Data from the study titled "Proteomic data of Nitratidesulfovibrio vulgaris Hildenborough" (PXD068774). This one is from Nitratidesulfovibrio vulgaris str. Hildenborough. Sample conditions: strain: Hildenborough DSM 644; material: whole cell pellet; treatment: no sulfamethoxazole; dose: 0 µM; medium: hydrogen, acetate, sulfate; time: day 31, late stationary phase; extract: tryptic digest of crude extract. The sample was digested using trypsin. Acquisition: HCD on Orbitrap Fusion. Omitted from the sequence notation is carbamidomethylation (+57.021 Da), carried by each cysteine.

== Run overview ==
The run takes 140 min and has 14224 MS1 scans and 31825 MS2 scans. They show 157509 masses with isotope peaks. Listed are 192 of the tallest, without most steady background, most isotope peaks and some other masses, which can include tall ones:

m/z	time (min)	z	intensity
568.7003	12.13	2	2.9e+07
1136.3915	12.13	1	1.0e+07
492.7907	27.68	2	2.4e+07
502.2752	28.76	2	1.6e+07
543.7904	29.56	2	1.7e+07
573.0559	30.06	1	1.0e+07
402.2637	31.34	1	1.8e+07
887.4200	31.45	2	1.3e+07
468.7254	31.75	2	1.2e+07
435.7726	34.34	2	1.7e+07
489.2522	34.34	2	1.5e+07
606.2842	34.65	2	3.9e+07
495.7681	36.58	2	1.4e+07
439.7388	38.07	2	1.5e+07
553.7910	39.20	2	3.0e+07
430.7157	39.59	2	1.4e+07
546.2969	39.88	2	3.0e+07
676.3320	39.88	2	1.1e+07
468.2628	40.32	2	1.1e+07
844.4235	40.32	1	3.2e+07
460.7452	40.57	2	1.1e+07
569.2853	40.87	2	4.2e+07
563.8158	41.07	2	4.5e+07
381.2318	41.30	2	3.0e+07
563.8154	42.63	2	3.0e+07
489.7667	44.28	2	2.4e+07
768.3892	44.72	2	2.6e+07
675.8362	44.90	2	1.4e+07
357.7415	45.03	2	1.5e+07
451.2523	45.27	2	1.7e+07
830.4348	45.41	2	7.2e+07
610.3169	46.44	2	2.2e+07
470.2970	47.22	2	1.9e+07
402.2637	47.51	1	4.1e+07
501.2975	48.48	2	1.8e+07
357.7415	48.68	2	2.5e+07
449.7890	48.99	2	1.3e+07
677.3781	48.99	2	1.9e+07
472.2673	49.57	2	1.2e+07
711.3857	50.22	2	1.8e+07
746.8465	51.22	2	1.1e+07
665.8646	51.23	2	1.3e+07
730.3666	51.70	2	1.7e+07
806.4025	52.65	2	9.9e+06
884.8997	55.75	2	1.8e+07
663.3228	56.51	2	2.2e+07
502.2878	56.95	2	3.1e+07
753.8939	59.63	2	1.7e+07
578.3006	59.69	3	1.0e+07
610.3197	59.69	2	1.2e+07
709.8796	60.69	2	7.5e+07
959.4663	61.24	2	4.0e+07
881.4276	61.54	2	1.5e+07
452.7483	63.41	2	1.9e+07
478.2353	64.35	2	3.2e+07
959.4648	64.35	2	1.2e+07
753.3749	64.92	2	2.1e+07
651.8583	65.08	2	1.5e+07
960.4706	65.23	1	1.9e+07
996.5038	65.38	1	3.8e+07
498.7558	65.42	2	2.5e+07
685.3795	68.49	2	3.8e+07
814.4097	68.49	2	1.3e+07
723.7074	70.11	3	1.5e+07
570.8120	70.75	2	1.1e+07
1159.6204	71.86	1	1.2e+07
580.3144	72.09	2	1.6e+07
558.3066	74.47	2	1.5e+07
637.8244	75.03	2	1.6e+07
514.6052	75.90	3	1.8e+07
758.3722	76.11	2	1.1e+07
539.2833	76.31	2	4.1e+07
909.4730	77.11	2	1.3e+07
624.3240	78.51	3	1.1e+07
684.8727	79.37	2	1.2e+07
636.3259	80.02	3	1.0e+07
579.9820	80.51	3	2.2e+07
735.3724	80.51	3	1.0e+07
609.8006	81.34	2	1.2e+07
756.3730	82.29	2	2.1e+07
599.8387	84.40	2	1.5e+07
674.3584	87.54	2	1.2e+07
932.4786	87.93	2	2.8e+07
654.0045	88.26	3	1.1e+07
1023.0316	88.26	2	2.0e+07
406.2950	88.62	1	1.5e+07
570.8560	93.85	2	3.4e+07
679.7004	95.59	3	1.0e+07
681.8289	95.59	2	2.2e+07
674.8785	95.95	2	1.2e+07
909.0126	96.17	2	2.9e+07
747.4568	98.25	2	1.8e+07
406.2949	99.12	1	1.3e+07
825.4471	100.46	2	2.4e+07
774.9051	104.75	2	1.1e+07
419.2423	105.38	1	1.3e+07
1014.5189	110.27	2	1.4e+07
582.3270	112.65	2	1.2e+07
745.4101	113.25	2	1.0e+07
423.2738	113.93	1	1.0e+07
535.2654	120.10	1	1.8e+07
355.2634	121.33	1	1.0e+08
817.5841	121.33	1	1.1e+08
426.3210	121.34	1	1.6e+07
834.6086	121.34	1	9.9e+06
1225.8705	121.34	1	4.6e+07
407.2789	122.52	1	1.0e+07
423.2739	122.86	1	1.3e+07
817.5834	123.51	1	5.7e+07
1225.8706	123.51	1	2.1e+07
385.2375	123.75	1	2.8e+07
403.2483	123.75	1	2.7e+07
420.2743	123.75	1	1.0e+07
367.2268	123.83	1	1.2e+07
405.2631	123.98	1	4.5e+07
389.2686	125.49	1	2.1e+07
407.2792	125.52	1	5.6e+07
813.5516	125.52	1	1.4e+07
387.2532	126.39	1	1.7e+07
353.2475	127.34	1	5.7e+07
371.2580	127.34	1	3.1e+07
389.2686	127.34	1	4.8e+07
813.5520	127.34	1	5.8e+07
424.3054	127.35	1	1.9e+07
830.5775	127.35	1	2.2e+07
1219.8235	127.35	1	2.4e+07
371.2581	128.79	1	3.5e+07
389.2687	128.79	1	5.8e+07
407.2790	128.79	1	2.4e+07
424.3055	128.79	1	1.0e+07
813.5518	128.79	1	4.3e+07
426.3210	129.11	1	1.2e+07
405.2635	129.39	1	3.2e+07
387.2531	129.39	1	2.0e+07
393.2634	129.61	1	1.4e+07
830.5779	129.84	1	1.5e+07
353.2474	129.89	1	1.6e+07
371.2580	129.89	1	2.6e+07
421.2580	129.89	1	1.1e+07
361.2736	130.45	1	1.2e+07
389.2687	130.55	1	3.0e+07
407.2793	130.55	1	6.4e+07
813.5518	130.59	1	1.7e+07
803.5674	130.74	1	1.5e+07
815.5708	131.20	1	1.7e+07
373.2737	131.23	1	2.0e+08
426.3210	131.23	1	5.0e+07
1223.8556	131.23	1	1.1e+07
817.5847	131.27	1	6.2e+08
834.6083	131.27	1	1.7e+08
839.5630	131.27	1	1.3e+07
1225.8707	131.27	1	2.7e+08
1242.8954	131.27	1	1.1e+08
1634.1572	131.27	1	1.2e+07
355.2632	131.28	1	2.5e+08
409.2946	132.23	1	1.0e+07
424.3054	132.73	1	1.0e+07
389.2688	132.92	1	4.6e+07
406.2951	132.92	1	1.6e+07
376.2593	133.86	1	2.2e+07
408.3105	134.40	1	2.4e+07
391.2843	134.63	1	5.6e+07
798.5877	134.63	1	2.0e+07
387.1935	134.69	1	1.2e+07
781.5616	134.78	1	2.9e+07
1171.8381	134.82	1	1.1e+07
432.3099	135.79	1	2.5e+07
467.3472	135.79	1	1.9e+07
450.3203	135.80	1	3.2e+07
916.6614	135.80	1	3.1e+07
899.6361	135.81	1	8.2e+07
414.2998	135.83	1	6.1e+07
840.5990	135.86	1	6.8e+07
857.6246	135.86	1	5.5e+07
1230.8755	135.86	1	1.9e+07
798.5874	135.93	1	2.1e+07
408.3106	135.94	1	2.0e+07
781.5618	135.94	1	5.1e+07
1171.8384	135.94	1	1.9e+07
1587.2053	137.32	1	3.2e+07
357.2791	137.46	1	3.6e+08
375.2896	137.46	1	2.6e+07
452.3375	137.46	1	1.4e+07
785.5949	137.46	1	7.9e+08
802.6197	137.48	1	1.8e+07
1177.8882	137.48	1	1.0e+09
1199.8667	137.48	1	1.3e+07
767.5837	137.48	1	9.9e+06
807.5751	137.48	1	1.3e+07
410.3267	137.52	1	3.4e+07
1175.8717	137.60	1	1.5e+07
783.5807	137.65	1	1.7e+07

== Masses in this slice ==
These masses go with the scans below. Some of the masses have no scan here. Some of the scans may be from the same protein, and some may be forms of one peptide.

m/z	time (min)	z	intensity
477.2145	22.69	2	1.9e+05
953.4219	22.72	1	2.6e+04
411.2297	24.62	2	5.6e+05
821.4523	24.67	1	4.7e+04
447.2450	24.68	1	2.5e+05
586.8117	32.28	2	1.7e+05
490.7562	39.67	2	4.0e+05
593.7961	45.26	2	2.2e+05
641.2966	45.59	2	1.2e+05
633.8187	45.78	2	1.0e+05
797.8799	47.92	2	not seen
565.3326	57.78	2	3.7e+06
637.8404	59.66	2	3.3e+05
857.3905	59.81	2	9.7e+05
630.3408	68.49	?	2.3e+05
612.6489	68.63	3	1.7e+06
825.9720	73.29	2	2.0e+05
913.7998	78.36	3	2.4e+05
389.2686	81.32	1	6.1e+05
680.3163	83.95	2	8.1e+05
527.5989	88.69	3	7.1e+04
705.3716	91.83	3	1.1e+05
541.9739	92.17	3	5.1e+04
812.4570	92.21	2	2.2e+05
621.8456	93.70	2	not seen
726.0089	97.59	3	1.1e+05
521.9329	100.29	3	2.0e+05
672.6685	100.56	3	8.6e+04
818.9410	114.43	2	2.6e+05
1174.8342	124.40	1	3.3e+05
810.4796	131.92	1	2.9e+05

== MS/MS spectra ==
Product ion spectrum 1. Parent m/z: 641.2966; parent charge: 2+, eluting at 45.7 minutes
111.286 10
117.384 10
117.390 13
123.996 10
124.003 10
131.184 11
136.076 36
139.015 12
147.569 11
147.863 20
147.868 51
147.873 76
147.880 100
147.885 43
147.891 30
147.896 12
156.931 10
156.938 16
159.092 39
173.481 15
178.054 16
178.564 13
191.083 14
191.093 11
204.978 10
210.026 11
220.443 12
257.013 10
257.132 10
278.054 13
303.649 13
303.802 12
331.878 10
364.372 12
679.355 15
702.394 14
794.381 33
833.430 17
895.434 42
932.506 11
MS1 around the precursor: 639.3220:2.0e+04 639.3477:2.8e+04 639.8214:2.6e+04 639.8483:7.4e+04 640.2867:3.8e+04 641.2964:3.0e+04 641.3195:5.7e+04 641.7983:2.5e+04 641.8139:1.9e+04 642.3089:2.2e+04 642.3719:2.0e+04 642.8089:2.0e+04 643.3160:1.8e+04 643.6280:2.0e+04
What each peak is: 895.434 is y9, 159.092 is W immonium, 136.076 is Y immonium, 794.381 is y8, 679.355 is y7
First choice: EAWTDAAAGYAR (confidence 90%)
Protein: Glycosyl transferase, group 2 family protein (DVU_2352, Q729J8)

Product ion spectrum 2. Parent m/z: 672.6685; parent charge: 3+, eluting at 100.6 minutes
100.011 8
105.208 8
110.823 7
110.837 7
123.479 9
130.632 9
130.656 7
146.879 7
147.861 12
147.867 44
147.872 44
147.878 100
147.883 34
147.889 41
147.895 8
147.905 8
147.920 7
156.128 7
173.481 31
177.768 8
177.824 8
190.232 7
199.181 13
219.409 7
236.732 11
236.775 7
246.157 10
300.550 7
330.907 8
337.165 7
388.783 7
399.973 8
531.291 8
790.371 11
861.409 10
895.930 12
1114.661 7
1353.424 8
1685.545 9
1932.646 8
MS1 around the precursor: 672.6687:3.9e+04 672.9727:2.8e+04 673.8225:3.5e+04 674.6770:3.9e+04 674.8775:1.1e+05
What each peak is: 790.371 is y8, 861.409 is y9, 246.157 is y2, 531.291 is y5
First choice: ADCLPQTLAALAGSDLGDAR selected as M+1 (confidence 60%)
Protein: Glycosyl transferase, group 2 family protein (DVU_2352, Q729J8), if the peptide is right

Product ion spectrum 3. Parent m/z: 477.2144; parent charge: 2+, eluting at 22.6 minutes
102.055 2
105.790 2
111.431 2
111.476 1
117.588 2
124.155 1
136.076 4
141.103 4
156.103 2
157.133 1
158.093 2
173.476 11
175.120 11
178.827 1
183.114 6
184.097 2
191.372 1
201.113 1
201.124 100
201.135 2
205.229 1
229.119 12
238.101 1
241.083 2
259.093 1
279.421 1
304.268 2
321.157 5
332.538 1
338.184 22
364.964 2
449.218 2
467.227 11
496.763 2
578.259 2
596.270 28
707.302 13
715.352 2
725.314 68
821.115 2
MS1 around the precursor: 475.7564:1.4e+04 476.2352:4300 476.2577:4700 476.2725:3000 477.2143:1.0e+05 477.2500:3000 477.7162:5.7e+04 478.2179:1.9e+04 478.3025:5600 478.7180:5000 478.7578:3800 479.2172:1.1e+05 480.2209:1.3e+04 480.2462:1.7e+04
What each peak is: 201.124 is a2, 725.314 is y5, 596.270 is y4, 338.184 is y2, 707.302 is y5-H2O, 229.119 is b2, 467.227 is y3, 175.120 is y1, 321.157 is y2-NH3, 136.076 is Y immonium, 241.083 is internal EE-H2O, 158.093 is y1-NH3, 578.259 is y4-H2O, 102.055 is E immonium, 449.218 is y3-H2O, 259.093 is internal EE
First choice: DLEEEYR (confidence 99%)
Protein: Protein DVU_0531 (DVU_0531, P33393)

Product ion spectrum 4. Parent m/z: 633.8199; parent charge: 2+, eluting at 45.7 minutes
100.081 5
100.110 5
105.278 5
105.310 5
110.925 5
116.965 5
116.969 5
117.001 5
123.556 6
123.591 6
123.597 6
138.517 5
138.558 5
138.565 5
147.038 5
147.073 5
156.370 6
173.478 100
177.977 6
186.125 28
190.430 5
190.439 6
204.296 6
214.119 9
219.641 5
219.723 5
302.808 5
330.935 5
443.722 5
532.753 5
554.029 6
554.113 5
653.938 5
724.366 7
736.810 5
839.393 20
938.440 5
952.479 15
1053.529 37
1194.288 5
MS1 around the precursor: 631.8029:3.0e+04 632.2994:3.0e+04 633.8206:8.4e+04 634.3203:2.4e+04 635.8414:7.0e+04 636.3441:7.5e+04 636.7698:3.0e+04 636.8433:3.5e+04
What each peak is: 1053.529 is y9, 186.125 is a2, 839.393 is y7, 952.479 is y8, 214.119 is b2, 724.366 is y6
First choice: NVTLDEGYSLR (confidence 90%)
Protein: Uncharacterized protein (DVU_0262, Q72FF2)

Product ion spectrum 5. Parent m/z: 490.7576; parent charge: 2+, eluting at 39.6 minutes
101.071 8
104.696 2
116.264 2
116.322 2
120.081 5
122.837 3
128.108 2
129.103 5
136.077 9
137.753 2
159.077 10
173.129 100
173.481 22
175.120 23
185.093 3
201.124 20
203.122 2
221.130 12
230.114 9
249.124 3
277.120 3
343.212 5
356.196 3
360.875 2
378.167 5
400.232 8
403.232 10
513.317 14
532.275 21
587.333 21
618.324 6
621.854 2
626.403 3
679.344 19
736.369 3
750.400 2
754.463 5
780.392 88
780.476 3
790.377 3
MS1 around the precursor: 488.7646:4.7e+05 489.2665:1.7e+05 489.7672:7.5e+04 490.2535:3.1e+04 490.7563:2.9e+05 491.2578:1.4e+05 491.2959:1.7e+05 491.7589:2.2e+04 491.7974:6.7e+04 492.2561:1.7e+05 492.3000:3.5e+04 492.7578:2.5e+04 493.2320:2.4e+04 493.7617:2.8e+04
What each peak is: 173.129 is a2, 780.392 is y6, 175.120 is y1, 532.275 is y4, 201.124 is b2, 679.344 is y5, 221.130 is internal TF-CO, 403.232 is y3, 120.081 is F immonium, 378.167 is internal TFE, 249.124 is internal TF, 277.120 is internal FE
First choice: TVTFELDR (confidence 85%)
Protein: Iron-sulfur cluster-binding protein (DVU_1931, Q72AR1)
Looks chimeric with: LNQILGAPR/2 at m/z 491.30, with 343.212 is y3, 356.196 is b3, 400.232 is y4, 513.317 is y5, 626.403 is y6, 754.463 is y7

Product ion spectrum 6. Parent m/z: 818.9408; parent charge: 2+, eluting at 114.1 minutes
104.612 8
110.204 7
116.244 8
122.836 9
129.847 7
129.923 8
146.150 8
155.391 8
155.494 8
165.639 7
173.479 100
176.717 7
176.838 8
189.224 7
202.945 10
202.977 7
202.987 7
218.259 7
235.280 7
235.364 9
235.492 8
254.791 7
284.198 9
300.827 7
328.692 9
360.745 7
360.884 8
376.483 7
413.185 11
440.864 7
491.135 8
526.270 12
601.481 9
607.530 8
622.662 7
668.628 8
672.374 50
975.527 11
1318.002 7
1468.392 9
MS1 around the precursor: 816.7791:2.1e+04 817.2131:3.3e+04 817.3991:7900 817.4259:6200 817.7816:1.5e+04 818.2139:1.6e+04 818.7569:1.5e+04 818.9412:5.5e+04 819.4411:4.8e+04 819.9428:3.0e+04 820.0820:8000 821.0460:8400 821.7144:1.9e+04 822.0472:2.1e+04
What each peak is: 672.374 is y5, 975.527 is y8, 284.198 is b3
First choice: GLLYSQGFVPWELK (confidence 60%)
Protein: Protein DVU_0531 (DVU_0531, P33393), if the peptide is right

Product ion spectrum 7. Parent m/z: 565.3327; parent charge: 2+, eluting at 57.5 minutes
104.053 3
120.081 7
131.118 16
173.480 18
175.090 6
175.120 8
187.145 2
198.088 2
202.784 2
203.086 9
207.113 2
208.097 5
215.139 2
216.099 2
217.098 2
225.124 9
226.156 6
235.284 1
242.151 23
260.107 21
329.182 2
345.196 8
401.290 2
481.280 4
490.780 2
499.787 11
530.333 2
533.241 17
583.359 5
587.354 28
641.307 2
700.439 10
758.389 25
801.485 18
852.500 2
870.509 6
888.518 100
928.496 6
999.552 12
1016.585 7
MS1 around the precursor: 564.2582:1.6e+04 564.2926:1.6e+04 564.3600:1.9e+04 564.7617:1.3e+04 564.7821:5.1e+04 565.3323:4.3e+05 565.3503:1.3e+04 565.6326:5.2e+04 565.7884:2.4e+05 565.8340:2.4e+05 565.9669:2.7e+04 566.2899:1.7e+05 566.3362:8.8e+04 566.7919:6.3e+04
What each peak is: 888.518 is y8, 587.354 is y5, 242.151 is b2, 801.485 is y7, 999.552 is y9-NH3, 499.787 is y9-H2O^2, 700.439 is y6, 225.124 is b2-NH3, 175.120 is y1, 1016.585 is y9, 870.509 is y8-H2O, 401.290 is y3, 187.145 is internal TL-CO, 215.139 is internal TL, 329.182 is b3, 530.333 is y4, 216.099 is internal QS, 198.088 is internal QS-H2O
First choice: IQSTLGEIIR (confidence 99%)
Protein: Protein DVU_0531 (DVU_0531, P33393)
Looks chimeric with: MAGLPKPTGCV/2 at m/z 565.79, with 203.086 is b2, 260.107 is b3, 533.241 is y5, 758.389 is y7, 928.496 is y9

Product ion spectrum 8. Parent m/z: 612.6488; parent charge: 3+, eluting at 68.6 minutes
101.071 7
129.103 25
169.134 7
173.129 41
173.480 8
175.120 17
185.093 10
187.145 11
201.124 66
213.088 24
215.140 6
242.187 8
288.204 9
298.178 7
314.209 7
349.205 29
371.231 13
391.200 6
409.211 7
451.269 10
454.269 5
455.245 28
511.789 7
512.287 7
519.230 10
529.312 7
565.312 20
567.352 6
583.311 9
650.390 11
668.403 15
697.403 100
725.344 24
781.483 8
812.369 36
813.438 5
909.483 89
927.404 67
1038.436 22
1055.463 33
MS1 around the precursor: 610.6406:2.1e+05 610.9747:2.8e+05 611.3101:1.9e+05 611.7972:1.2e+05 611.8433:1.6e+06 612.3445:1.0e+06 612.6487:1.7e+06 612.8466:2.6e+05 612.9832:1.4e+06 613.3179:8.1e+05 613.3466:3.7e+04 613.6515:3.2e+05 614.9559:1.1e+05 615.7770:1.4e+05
What each peak is: 927.404 is y7, 812.369 is y6, 1055.463 is y8, 725.344 is y5, 1038.436 is y8-NH3, 565.312 is y4, 175.120 is y1, 668.403 is b6, 371.231 is b3, 650.390 is b6-H2O, 519.230 is y8-H2O^2, 451.269 is y3, 288.204 is y2, 781.483 is b7, 242.187 is b2, 101.071 is Q immonium, 298.178 is internal PVT, 391.200 is internal NYI, 567.352 is b5, 454.269 is internal KEPV
First choice: IKEPVTLQDSCNYIR (confidence 99%)
Protein: Protein DVU_0531 (DVU_0531, P33393)
Looks chimeric with: SLLPDPASLGPR/2 at m/z 611.84, with 201.124 is b2, 314.209 is b3, 529.312 is y5, 697.403 is y7, 909.483 is y9

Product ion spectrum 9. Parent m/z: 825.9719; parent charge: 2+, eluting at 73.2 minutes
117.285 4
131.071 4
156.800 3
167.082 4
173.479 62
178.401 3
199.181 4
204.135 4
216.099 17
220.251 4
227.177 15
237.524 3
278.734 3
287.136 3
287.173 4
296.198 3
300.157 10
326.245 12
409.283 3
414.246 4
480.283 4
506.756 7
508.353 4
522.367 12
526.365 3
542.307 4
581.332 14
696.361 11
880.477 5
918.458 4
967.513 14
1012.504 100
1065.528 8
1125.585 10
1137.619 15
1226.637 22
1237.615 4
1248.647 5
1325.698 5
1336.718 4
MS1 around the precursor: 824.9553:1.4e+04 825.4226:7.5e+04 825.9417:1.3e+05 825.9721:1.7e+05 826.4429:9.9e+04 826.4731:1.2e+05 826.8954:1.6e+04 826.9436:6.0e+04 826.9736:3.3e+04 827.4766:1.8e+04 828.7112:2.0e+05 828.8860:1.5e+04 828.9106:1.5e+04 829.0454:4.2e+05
What each peak is: 1012.504 is y10, 1226.637 is y12, 227.177 is b2, 326.245 is b3, 1125.585 is y11, 506.756 is y10^2, 1325.698 is y13, 542.307 is y6, 508.353 is b5-H2O, 414.246 is y4, 199.181 is a2, 526.365 is b5
First choice: LLVVTLPCNVGAPAAR (confidence 90%)
Protein: Glycosyl transferase, group 2 family protein (DVU_2352, Q729J8)

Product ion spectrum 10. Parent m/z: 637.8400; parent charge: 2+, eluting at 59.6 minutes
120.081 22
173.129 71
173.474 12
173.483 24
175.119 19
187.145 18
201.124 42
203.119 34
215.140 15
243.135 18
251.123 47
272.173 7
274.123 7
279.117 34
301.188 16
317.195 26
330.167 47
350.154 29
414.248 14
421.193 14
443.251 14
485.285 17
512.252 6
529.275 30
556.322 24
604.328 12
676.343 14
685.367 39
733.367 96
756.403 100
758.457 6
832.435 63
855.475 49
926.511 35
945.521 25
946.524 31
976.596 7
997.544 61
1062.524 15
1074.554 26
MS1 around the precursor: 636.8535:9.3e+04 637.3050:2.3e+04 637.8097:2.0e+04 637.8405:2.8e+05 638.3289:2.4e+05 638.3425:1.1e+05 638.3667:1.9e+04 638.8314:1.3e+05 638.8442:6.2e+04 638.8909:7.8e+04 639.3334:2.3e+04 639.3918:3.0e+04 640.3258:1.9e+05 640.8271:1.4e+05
What each peak is: 733.367 is y7, 173.129 is a2, 832.435 is y8, 330.167 is b3, 201.124 is b2, 529.275 is y5, 317.195 is y3, 1074.554 is y10, 945.521 is y9, 120.081 is F immonium, 175.119 is y1, 243.135 is internal EL, 215.140 is internal EL-CO, 443.251 is b4, 676.343 is y6, 512.252 is y5-NH3
First choice: TVELVGFPDAAR (confidence 99%)
Protein: Uncharacterized protein (DVU_0262, Q72FF2)
Looks chimeric with: FMAAVAEAAAAPR/2 at m/z 638.33, with 272.173 is y2, 279.117 is b2, 350.154 is b3, 414.248 is y4, 421.193 is b4, 485.285 is y5, 556.322 is y6, 685.367 is y7, 756.403 is y8, 855.475 is y9, 926.511 is y10, 997.544 is y11

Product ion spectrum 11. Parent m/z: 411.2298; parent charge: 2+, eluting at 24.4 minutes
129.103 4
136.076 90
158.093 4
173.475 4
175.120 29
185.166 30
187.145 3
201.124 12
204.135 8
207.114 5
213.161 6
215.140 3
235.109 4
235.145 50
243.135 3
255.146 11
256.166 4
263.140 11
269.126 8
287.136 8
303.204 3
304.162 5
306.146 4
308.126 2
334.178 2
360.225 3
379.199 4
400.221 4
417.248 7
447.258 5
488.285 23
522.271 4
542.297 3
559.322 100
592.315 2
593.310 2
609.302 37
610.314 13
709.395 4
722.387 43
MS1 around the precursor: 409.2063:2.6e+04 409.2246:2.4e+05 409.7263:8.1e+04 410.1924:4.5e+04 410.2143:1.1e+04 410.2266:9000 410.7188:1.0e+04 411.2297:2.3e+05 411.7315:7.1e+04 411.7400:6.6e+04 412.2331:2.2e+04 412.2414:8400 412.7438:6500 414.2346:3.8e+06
What each peak is: 559.322 is y5, 136.076 is Y immonium, 235.145 is a2, 722.387 is y6, 175.120 is y1, 488.285 is y4, 263.140 is b2, 287.136 is y2-NH3, 417.248 is y3, 207.114 is internal YA-CO, 304.162 is y2, 306.146 is internal YAA, 235.109 is internal YA, 256.166 is internal AAI, 400.221 is y3-NH3, 158.093 is y1-NH3, 243.135 is internal IE, 542.297 is y5-NH3, 215.140 is internal IE-CO, 334.178 is b3
First choice: VYAAIER (confidence 99%)
Protein: Protein DVU_0531 (DVU_0531, P33393)
Looks chimeric with: IVYSGVGK/2 at m/z 411.74, with 204.135 is y2, 213.161 is b2, 303.204 is y3, 360.225 is y4, 447.258 is y5, 709.395 is y7

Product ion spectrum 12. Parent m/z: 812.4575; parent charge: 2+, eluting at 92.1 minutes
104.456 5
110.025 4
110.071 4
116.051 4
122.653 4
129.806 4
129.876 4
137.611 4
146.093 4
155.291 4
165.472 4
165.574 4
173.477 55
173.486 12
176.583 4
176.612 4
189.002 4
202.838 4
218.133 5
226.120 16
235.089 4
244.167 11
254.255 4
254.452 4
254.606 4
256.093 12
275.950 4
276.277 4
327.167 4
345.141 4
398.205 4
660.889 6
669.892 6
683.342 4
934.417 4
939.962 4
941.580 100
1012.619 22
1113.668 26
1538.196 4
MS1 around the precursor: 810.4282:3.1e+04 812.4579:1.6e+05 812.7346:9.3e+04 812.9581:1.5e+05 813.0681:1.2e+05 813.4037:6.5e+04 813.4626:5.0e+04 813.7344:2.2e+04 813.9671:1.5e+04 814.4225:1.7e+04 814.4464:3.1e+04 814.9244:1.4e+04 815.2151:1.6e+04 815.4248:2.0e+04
What each peak is: 941.580 is y9, 1113.668 is y11, 1012.619 is y10, 226.120 is internal PQ, 669.892 is y13^2, 660.889 is y13-H2O^2, 398.205 is internal PQTA, 683.342 is b7, 327.167 is internal PQT
First choice: GIDPQTAPGVLSILSR (confidence 90%)
Protein: Lipoprotein releasing system, permease protein (DVU_2375, Q729H6)

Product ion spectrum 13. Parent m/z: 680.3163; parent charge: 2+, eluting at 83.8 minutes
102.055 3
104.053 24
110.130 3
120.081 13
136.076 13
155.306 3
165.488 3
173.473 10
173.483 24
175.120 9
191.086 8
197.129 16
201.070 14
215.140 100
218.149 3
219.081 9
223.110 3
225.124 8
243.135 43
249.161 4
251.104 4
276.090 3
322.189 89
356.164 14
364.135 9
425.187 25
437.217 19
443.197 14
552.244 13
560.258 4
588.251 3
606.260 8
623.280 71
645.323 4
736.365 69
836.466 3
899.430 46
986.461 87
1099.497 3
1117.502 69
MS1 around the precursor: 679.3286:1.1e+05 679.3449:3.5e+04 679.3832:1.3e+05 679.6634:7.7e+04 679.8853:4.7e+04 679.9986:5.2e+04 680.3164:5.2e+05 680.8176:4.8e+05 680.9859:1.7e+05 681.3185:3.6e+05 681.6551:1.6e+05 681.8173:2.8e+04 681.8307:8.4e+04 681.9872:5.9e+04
What each peak is: 215.140 is a2, 322.189 is y2, 986.461 is y8, 623.280 is y5, 736.365 is y6, 1117.502 is y9, 899.430 is y7, 243.135 is b2, 104.053 is M immonium, 437.217 is y3, 201.070 is internal MS-H2O, 356.164 is b3-H2O, 443.197 is b4-H2O, 120.081 is F immonium, 552.244 is y4, 136.076 is Y immonium, 219.081 is internal MS, 175.120 is y1, 225.124 is b2-H2O, 191.086 is internal MS-CO, 606.260 is b5-H2O, 251.104 is internal SY, 223.110 is internal SY-CO, 102.055 is a1, 1099.497 is y9-H2O
First choice: EIMSYIADDFR (confidence 99%)
Protein: Protein DVU_0531 (DVU_0531, P33393)

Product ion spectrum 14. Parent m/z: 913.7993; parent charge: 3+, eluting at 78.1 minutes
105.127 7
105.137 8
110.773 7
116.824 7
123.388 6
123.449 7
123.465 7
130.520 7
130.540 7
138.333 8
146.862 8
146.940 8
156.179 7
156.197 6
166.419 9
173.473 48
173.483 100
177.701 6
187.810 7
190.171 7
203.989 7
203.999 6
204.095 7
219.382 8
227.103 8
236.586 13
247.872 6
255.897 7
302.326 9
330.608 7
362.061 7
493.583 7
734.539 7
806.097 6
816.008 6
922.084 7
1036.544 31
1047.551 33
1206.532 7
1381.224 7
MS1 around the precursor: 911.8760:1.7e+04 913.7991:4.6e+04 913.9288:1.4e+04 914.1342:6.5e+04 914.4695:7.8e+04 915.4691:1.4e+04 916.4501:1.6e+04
What each peak is: none
First choice: no confident match

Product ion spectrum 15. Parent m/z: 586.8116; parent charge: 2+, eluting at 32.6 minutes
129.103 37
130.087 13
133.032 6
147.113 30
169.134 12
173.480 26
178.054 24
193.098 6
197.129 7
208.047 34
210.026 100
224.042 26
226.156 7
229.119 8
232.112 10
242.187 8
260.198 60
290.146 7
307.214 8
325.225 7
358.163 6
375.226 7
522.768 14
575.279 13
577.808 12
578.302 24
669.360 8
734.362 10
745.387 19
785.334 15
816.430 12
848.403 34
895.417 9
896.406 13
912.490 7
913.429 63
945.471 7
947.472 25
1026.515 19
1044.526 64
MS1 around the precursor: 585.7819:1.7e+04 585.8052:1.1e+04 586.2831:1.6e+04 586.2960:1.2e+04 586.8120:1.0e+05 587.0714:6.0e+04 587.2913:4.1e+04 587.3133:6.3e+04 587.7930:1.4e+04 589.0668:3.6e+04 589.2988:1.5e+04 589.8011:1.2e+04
What each peak is: 1044.526 is y9, 913.429 is b8, 260.198 is y2, 129.103 is y1-H2O, 848.403 is y7, 147.113 is y1, 947.472 is y8, 578.302 is precursor-NH3^2, 1026.515 is b9, 522.768 is y9^2, 130.087 is y1-NH3, 896.406 is b8-NH3, 169.134 is internal PV-CO, 577.808 is precursor-H2O^2, 734.362 is y6, 895.417 is b8-H2O, 242.187 is y2-H2O, 229.119 is internal DL, 307.214 is b3-H2O, 669.360 is b6, 226.156 is b2, 197.129 is internal PV, 325.225 is b3, 375.226 is y3, 358.163 is internal EDL
First choice: KPVNTEEDLK (confidence 99%)
Protein: Protein DVU_0531 (DVU_0531, P33393)

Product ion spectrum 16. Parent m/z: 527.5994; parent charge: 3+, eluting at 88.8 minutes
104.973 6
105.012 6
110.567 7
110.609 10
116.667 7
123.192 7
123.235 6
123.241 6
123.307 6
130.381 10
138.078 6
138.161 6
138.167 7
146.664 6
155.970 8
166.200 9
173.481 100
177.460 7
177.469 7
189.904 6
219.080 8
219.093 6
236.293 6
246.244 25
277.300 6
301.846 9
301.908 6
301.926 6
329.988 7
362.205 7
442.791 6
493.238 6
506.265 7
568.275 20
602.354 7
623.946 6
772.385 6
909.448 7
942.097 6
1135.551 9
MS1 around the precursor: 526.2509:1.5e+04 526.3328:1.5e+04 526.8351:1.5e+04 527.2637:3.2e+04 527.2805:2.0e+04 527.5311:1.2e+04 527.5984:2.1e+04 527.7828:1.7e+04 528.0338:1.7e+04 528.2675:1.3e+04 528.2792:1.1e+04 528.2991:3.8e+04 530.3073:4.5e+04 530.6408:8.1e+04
What each peak is: 568.275 is y9^2, 1135.551 is y9, 219.080 is b2, 909.448 is y7, 772.385 is y6
First choice: M[+15.9949]AIIPEHLRPEEE selected as M+1 (confidence 70%)
Protein: Protein DVU_0531 (DVU_0531, P33393), if the peptide is right

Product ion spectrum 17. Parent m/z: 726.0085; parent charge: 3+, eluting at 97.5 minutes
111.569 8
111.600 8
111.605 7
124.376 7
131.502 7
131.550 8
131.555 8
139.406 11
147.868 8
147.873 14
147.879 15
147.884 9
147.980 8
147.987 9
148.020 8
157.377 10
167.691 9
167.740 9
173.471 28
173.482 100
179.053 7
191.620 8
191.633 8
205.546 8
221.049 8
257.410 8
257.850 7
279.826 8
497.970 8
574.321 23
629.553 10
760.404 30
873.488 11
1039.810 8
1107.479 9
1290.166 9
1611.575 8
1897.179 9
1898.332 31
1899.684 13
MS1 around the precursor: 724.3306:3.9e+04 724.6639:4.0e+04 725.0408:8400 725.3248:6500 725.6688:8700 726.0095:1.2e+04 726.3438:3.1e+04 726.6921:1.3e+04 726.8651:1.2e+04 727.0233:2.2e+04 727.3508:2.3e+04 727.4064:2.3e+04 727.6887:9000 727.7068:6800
What each peak is: 760.404 is y6, 574.321 is y5, 873.488 is y7
First choice: EMEELEVDQEALWANIEK (confidence 60%)
Protein: Protein DVU_0531 (DVU_0531, P33393), if the peptide is right

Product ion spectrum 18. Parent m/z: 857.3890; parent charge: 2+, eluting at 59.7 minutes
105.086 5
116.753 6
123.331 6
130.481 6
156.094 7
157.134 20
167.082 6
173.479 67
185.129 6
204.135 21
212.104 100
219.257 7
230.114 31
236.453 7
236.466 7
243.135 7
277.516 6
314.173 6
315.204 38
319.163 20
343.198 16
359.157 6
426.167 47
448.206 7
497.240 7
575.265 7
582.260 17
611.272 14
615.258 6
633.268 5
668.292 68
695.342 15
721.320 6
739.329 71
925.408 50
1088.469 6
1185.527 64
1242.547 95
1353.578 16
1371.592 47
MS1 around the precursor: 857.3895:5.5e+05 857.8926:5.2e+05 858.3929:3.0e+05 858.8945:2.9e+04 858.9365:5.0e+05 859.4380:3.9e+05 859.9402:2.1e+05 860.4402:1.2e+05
What each peak is: 212.104 is b3-H2O, 1242.547 is y11, 739.329 is y7, 668.292 is y6, 1185.527 is y10, 925.408 is y8, 1371.592 is y12, 315.204 is a4, 230.114 is b3, 204.135 is y2, 157.134 is internal AI-CO, 319.163 is y3, 1353.578 is y12-H2O, 343.198 is b4, 611.272 is y5, 448.206 is y4, 575.265 is internal PYWAG, 243.135 is internal IE, 314.173 is internal AIE, 721.320 is y7-H2O, 1088.469 is y9, 185.129 is internal AI
First choice: ASAIEGPYWAGYEDGK (confidence 99%)
Protein: Protein DVU_0531 (DVU_0531, P33393)

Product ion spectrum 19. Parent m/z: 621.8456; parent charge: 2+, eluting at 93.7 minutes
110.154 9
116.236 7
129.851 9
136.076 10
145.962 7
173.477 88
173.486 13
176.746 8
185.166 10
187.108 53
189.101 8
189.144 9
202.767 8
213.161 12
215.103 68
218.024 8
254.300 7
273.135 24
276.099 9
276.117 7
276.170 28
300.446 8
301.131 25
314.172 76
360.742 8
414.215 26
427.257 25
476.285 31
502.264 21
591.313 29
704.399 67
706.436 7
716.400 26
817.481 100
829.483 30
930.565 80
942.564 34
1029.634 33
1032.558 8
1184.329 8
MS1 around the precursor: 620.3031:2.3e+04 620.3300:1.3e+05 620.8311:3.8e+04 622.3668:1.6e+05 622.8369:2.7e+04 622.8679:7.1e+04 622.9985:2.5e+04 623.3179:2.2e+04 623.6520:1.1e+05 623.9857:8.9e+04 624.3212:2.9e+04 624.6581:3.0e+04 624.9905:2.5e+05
What each peak is: 942.564 is y8, 829.483 is y7, 276.170 is y2, 716.400 is y6, 414.215 is b3, 301.131 is b2, 273.135 is a2, 502.264 is y4
First choice: NWLLTLPETR (confidence 99%)
Protein: Glycosyl transferase, group 2 family protein (DVU_2352, Q729J8)
Looks chimeric with: DVVILLDSITR/2 at m/z 622.37, with 215.103 is b2, 314.172 is b3, 427.257 is b4, 476.285 is y4, 591.313 is y5, 704.399 is y6, 817.481 is y7, 930.565 is y8, 1029.634 is y9

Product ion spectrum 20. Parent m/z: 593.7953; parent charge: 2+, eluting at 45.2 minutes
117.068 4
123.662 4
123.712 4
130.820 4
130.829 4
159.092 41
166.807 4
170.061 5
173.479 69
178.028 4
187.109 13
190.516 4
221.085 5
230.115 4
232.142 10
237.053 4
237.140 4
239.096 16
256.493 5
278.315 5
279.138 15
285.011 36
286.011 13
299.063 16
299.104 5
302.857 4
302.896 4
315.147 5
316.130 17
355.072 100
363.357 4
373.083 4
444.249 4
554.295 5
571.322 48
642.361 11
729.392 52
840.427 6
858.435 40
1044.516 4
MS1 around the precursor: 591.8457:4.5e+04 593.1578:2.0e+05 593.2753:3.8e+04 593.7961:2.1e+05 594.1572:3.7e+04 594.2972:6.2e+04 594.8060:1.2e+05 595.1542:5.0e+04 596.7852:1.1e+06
What each peak is: 729.392 is y7, 571.322 is y5, 159.092 is W immonium, 858.435 is y8, 642.361 is y6, 232.142 is y2, 840.427 is y8-H2O, 554.295 is y5-NH3, 1044.516 is y9
First choice: AAWESAPLEGR (confidence 99%)
Protein: Glycosyl transferase, group 2 family protein (DVU_2352, Q729J8)

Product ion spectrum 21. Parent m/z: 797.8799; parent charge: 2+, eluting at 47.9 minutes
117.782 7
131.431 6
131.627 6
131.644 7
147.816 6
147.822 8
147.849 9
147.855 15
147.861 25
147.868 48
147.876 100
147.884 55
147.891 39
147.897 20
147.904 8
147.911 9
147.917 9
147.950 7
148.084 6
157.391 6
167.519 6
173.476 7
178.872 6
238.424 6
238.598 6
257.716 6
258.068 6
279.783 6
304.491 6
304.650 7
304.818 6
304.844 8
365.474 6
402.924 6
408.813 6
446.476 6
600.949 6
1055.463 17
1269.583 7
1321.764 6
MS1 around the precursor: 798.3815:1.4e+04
What each peak is: 1055.463 is y8, 1269.583 is y10
First choice: EPVTLQDSCNYIR (confidence 55%)
Protein: Protein DVU_0531 (DVU_0531, P33393), if the peptide is right

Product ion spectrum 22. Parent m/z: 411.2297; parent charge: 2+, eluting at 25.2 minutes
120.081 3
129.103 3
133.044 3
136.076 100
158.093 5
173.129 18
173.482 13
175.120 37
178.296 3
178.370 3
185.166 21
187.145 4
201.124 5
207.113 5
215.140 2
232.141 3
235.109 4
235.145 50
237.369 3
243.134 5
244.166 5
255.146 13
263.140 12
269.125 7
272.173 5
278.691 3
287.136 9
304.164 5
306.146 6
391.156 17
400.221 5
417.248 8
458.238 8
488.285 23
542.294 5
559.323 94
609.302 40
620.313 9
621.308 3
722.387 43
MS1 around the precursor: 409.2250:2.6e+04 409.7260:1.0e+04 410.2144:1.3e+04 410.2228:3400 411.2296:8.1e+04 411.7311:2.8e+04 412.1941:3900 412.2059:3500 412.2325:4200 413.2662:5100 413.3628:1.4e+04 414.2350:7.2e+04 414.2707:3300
The same precursor as scan 11. Recurring here: that scan's b2, y1, y2, y3, y4, y5 and y6.
What each peak is: 136.076 is Y immonium, 559.323 is y5, 235.145 is a2, 722.387 is y6, 175.120 is y1, 488.285 is y4, 263.140 is b2, 287.136 is y2-NH3, 417.248 is y3, 306.146 is internal YAA, 207.113 is internal YA-CO, 158.093 is y1-NH3, 243.134 is internal IE, 304.164 is y2, 400.221 is y3-NH3, 542.294 is y5-NH3, 235.109 is internal YA, 215.140 is internal IE-CO
First choice: VYAAIER (confidence 99%)
Protein: Protein DVU_0531 (DVU_0531, P33393)

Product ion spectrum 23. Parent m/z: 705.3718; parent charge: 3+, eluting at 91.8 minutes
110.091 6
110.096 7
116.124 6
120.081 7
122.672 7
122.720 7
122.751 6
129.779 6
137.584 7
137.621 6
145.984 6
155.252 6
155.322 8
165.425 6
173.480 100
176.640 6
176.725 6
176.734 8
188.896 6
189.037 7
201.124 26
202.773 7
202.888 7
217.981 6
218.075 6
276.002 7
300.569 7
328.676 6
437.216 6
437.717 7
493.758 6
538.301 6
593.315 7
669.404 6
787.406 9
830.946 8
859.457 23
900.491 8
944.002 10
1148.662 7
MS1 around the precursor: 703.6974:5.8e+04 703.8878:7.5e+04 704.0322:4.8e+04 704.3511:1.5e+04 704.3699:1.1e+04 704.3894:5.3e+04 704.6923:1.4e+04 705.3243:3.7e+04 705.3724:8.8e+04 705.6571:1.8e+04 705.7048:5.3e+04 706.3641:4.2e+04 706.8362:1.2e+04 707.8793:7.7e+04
What each peak is: 201.124 is a2, 859.457 is y17^2, 787.406 is y7, 900.491 is y8, 830.946 is y16^2
First choice: DLPAGPDGAHGIIIGQELANR (confidence 60%)
Protein: Lipoprotein releasing system, permease protein (DVU_2375, Q729H6), if the peptide is right

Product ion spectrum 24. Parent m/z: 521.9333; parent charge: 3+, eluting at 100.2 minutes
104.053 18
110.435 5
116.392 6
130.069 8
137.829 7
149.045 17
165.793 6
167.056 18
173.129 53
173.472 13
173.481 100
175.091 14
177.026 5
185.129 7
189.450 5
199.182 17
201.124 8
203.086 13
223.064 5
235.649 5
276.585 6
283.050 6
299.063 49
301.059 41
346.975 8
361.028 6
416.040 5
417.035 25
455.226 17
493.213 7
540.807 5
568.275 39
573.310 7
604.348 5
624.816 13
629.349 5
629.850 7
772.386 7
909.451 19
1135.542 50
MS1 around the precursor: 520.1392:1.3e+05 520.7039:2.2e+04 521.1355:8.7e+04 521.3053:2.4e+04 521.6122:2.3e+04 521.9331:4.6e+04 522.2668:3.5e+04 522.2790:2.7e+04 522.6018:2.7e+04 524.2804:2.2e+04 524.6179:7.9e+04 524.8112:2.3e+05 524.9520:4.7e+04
What each peak is: 1135.542 is y9, 568.275 is y9^2, 909.451 is y7, 104.053 is M immonium, 455.226 is y7^2, 175.091 is a2, 624.816 is y10^2, 203.086 is b2, 772.386 is y6
First choice: MAIIPEHLRPEEE (confidence 90%)
Protein: Protein DVU_0531 (DVU_0531, P33393)

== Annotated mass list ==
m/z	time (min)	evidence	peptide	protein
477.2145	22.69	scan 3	DLEEEYR	DVU_0531
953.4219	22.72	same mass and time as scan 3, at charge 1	DLEEEYR	DVU_0531
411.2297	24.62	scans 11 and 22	VYAAIER	DVU_0531
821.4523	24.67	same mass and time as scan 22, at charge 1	VYAAIER	DVU_0531
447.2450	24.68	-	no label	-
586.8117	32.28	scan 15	KPVNTEEDLK	DVU_0531
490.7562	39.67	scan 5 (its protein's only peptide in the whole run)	TVTFELDR	Iron-sulfur cluster-binding protein (Q72AR1) (rests on one peptide)
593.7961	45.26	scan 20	AAWESAPLEGR	Glycosyl transferase, group 2 family protein (Q729J8)
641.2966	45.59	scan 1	EAWTDAAAGYAR	Glycosyl transferase, group 2 family protein (Q729J8)
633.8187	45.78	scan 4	NVTLDEGYSLR	Uncharacterized protein (Q72FF2)
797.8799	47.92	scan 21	EPVTLQDSCNYIR (uncertain)	DVU_0531, if the peptide is right
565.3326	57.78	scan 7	IQSTLGEIIR	DVU_0531
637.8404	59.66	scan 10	TVELVGFPDAAR	Uncharacterized protein (Q72FF2)
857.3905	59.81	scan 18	ASAIEGPYWAGYEDGK	DVU_0531
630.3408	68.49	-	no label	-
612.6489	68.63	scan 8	IKEPVTLQDSCNYIR	DVU_0531
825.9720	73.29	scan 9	LLVVTLPCNVGAPAAR	Glycosyl transferase, group 2 family protein (Q729J8)
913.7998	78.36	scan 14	no label	-
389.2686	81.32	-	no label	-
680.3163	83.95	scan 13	EIMSYIADDFR	DVU_0531
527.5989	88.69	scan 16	M[+15.9949]AIIPEHLRPEEE selected as M+1 (uncertain)	DVU_0531, if the peptide is right
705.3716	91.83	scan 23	DLPAGPDGAHGIIIGQELANR (uncertain)	Lipoprotein releasing system, permease protein (Q729H6), if the peptide is right
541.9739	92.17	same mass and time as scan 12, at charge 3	GIDPQTAPGVLSILSR	Lipoprotein releasing system, permease protein (Q729H6)
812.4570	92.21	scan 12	GIDPQTAPGVLSILSR	Lipoprotein releasing system, permease protein (Q729H6)
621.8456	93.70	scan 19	NWLLTLPETR	Glycosyl transferase, group 2 family protein (Q729J8)
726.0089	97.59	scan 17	EMEELEVDQEALWANIEK (uncertain)	DVU_0531, if the peptide is right
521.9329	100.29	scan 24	MAIIPEHLRPEEE	DVU_0531
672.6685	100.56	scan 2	ADCLPQTLAALAGSDLGDAR selected as M+1 (uncertain)	Glycosyl transferase, group 2 family protein (Q729J8), if the peptide is right
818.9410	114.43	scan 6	GLLYSQGFVPWELK (uncertain)	DVU_0531, if the peptide is right
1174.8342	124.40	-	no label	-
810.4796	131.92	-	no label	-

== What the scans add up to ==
- Scans 1, 9, 19 and 20: 4 peptides of Glycosyl transferase, group 2 family protein (DVU_2352, Q729J8). These scans cover residues 58-68, 180-191 and 313-338 of its 545 residues. Scan 2 may belong here too.
- Scans 3, 7, 8, 11, 13, 15, 18, 22 and 24: 8 peptides of Protein DVU_0531 (DVU_0531, P33393). These scans cover residues 10-19, 91-100, 267-273, 290-305, 334-348, 358-368, 428-434 and 449-461 of its 461 residues. Scans 6, 16, 17 and 21 may belong here too.
- Scans 4 and 10: 2 peptides of Uncharacterized protein (DVU_0262, Q72FF2). These scans cover residues 30-40 and 87-98 of its 184 residues.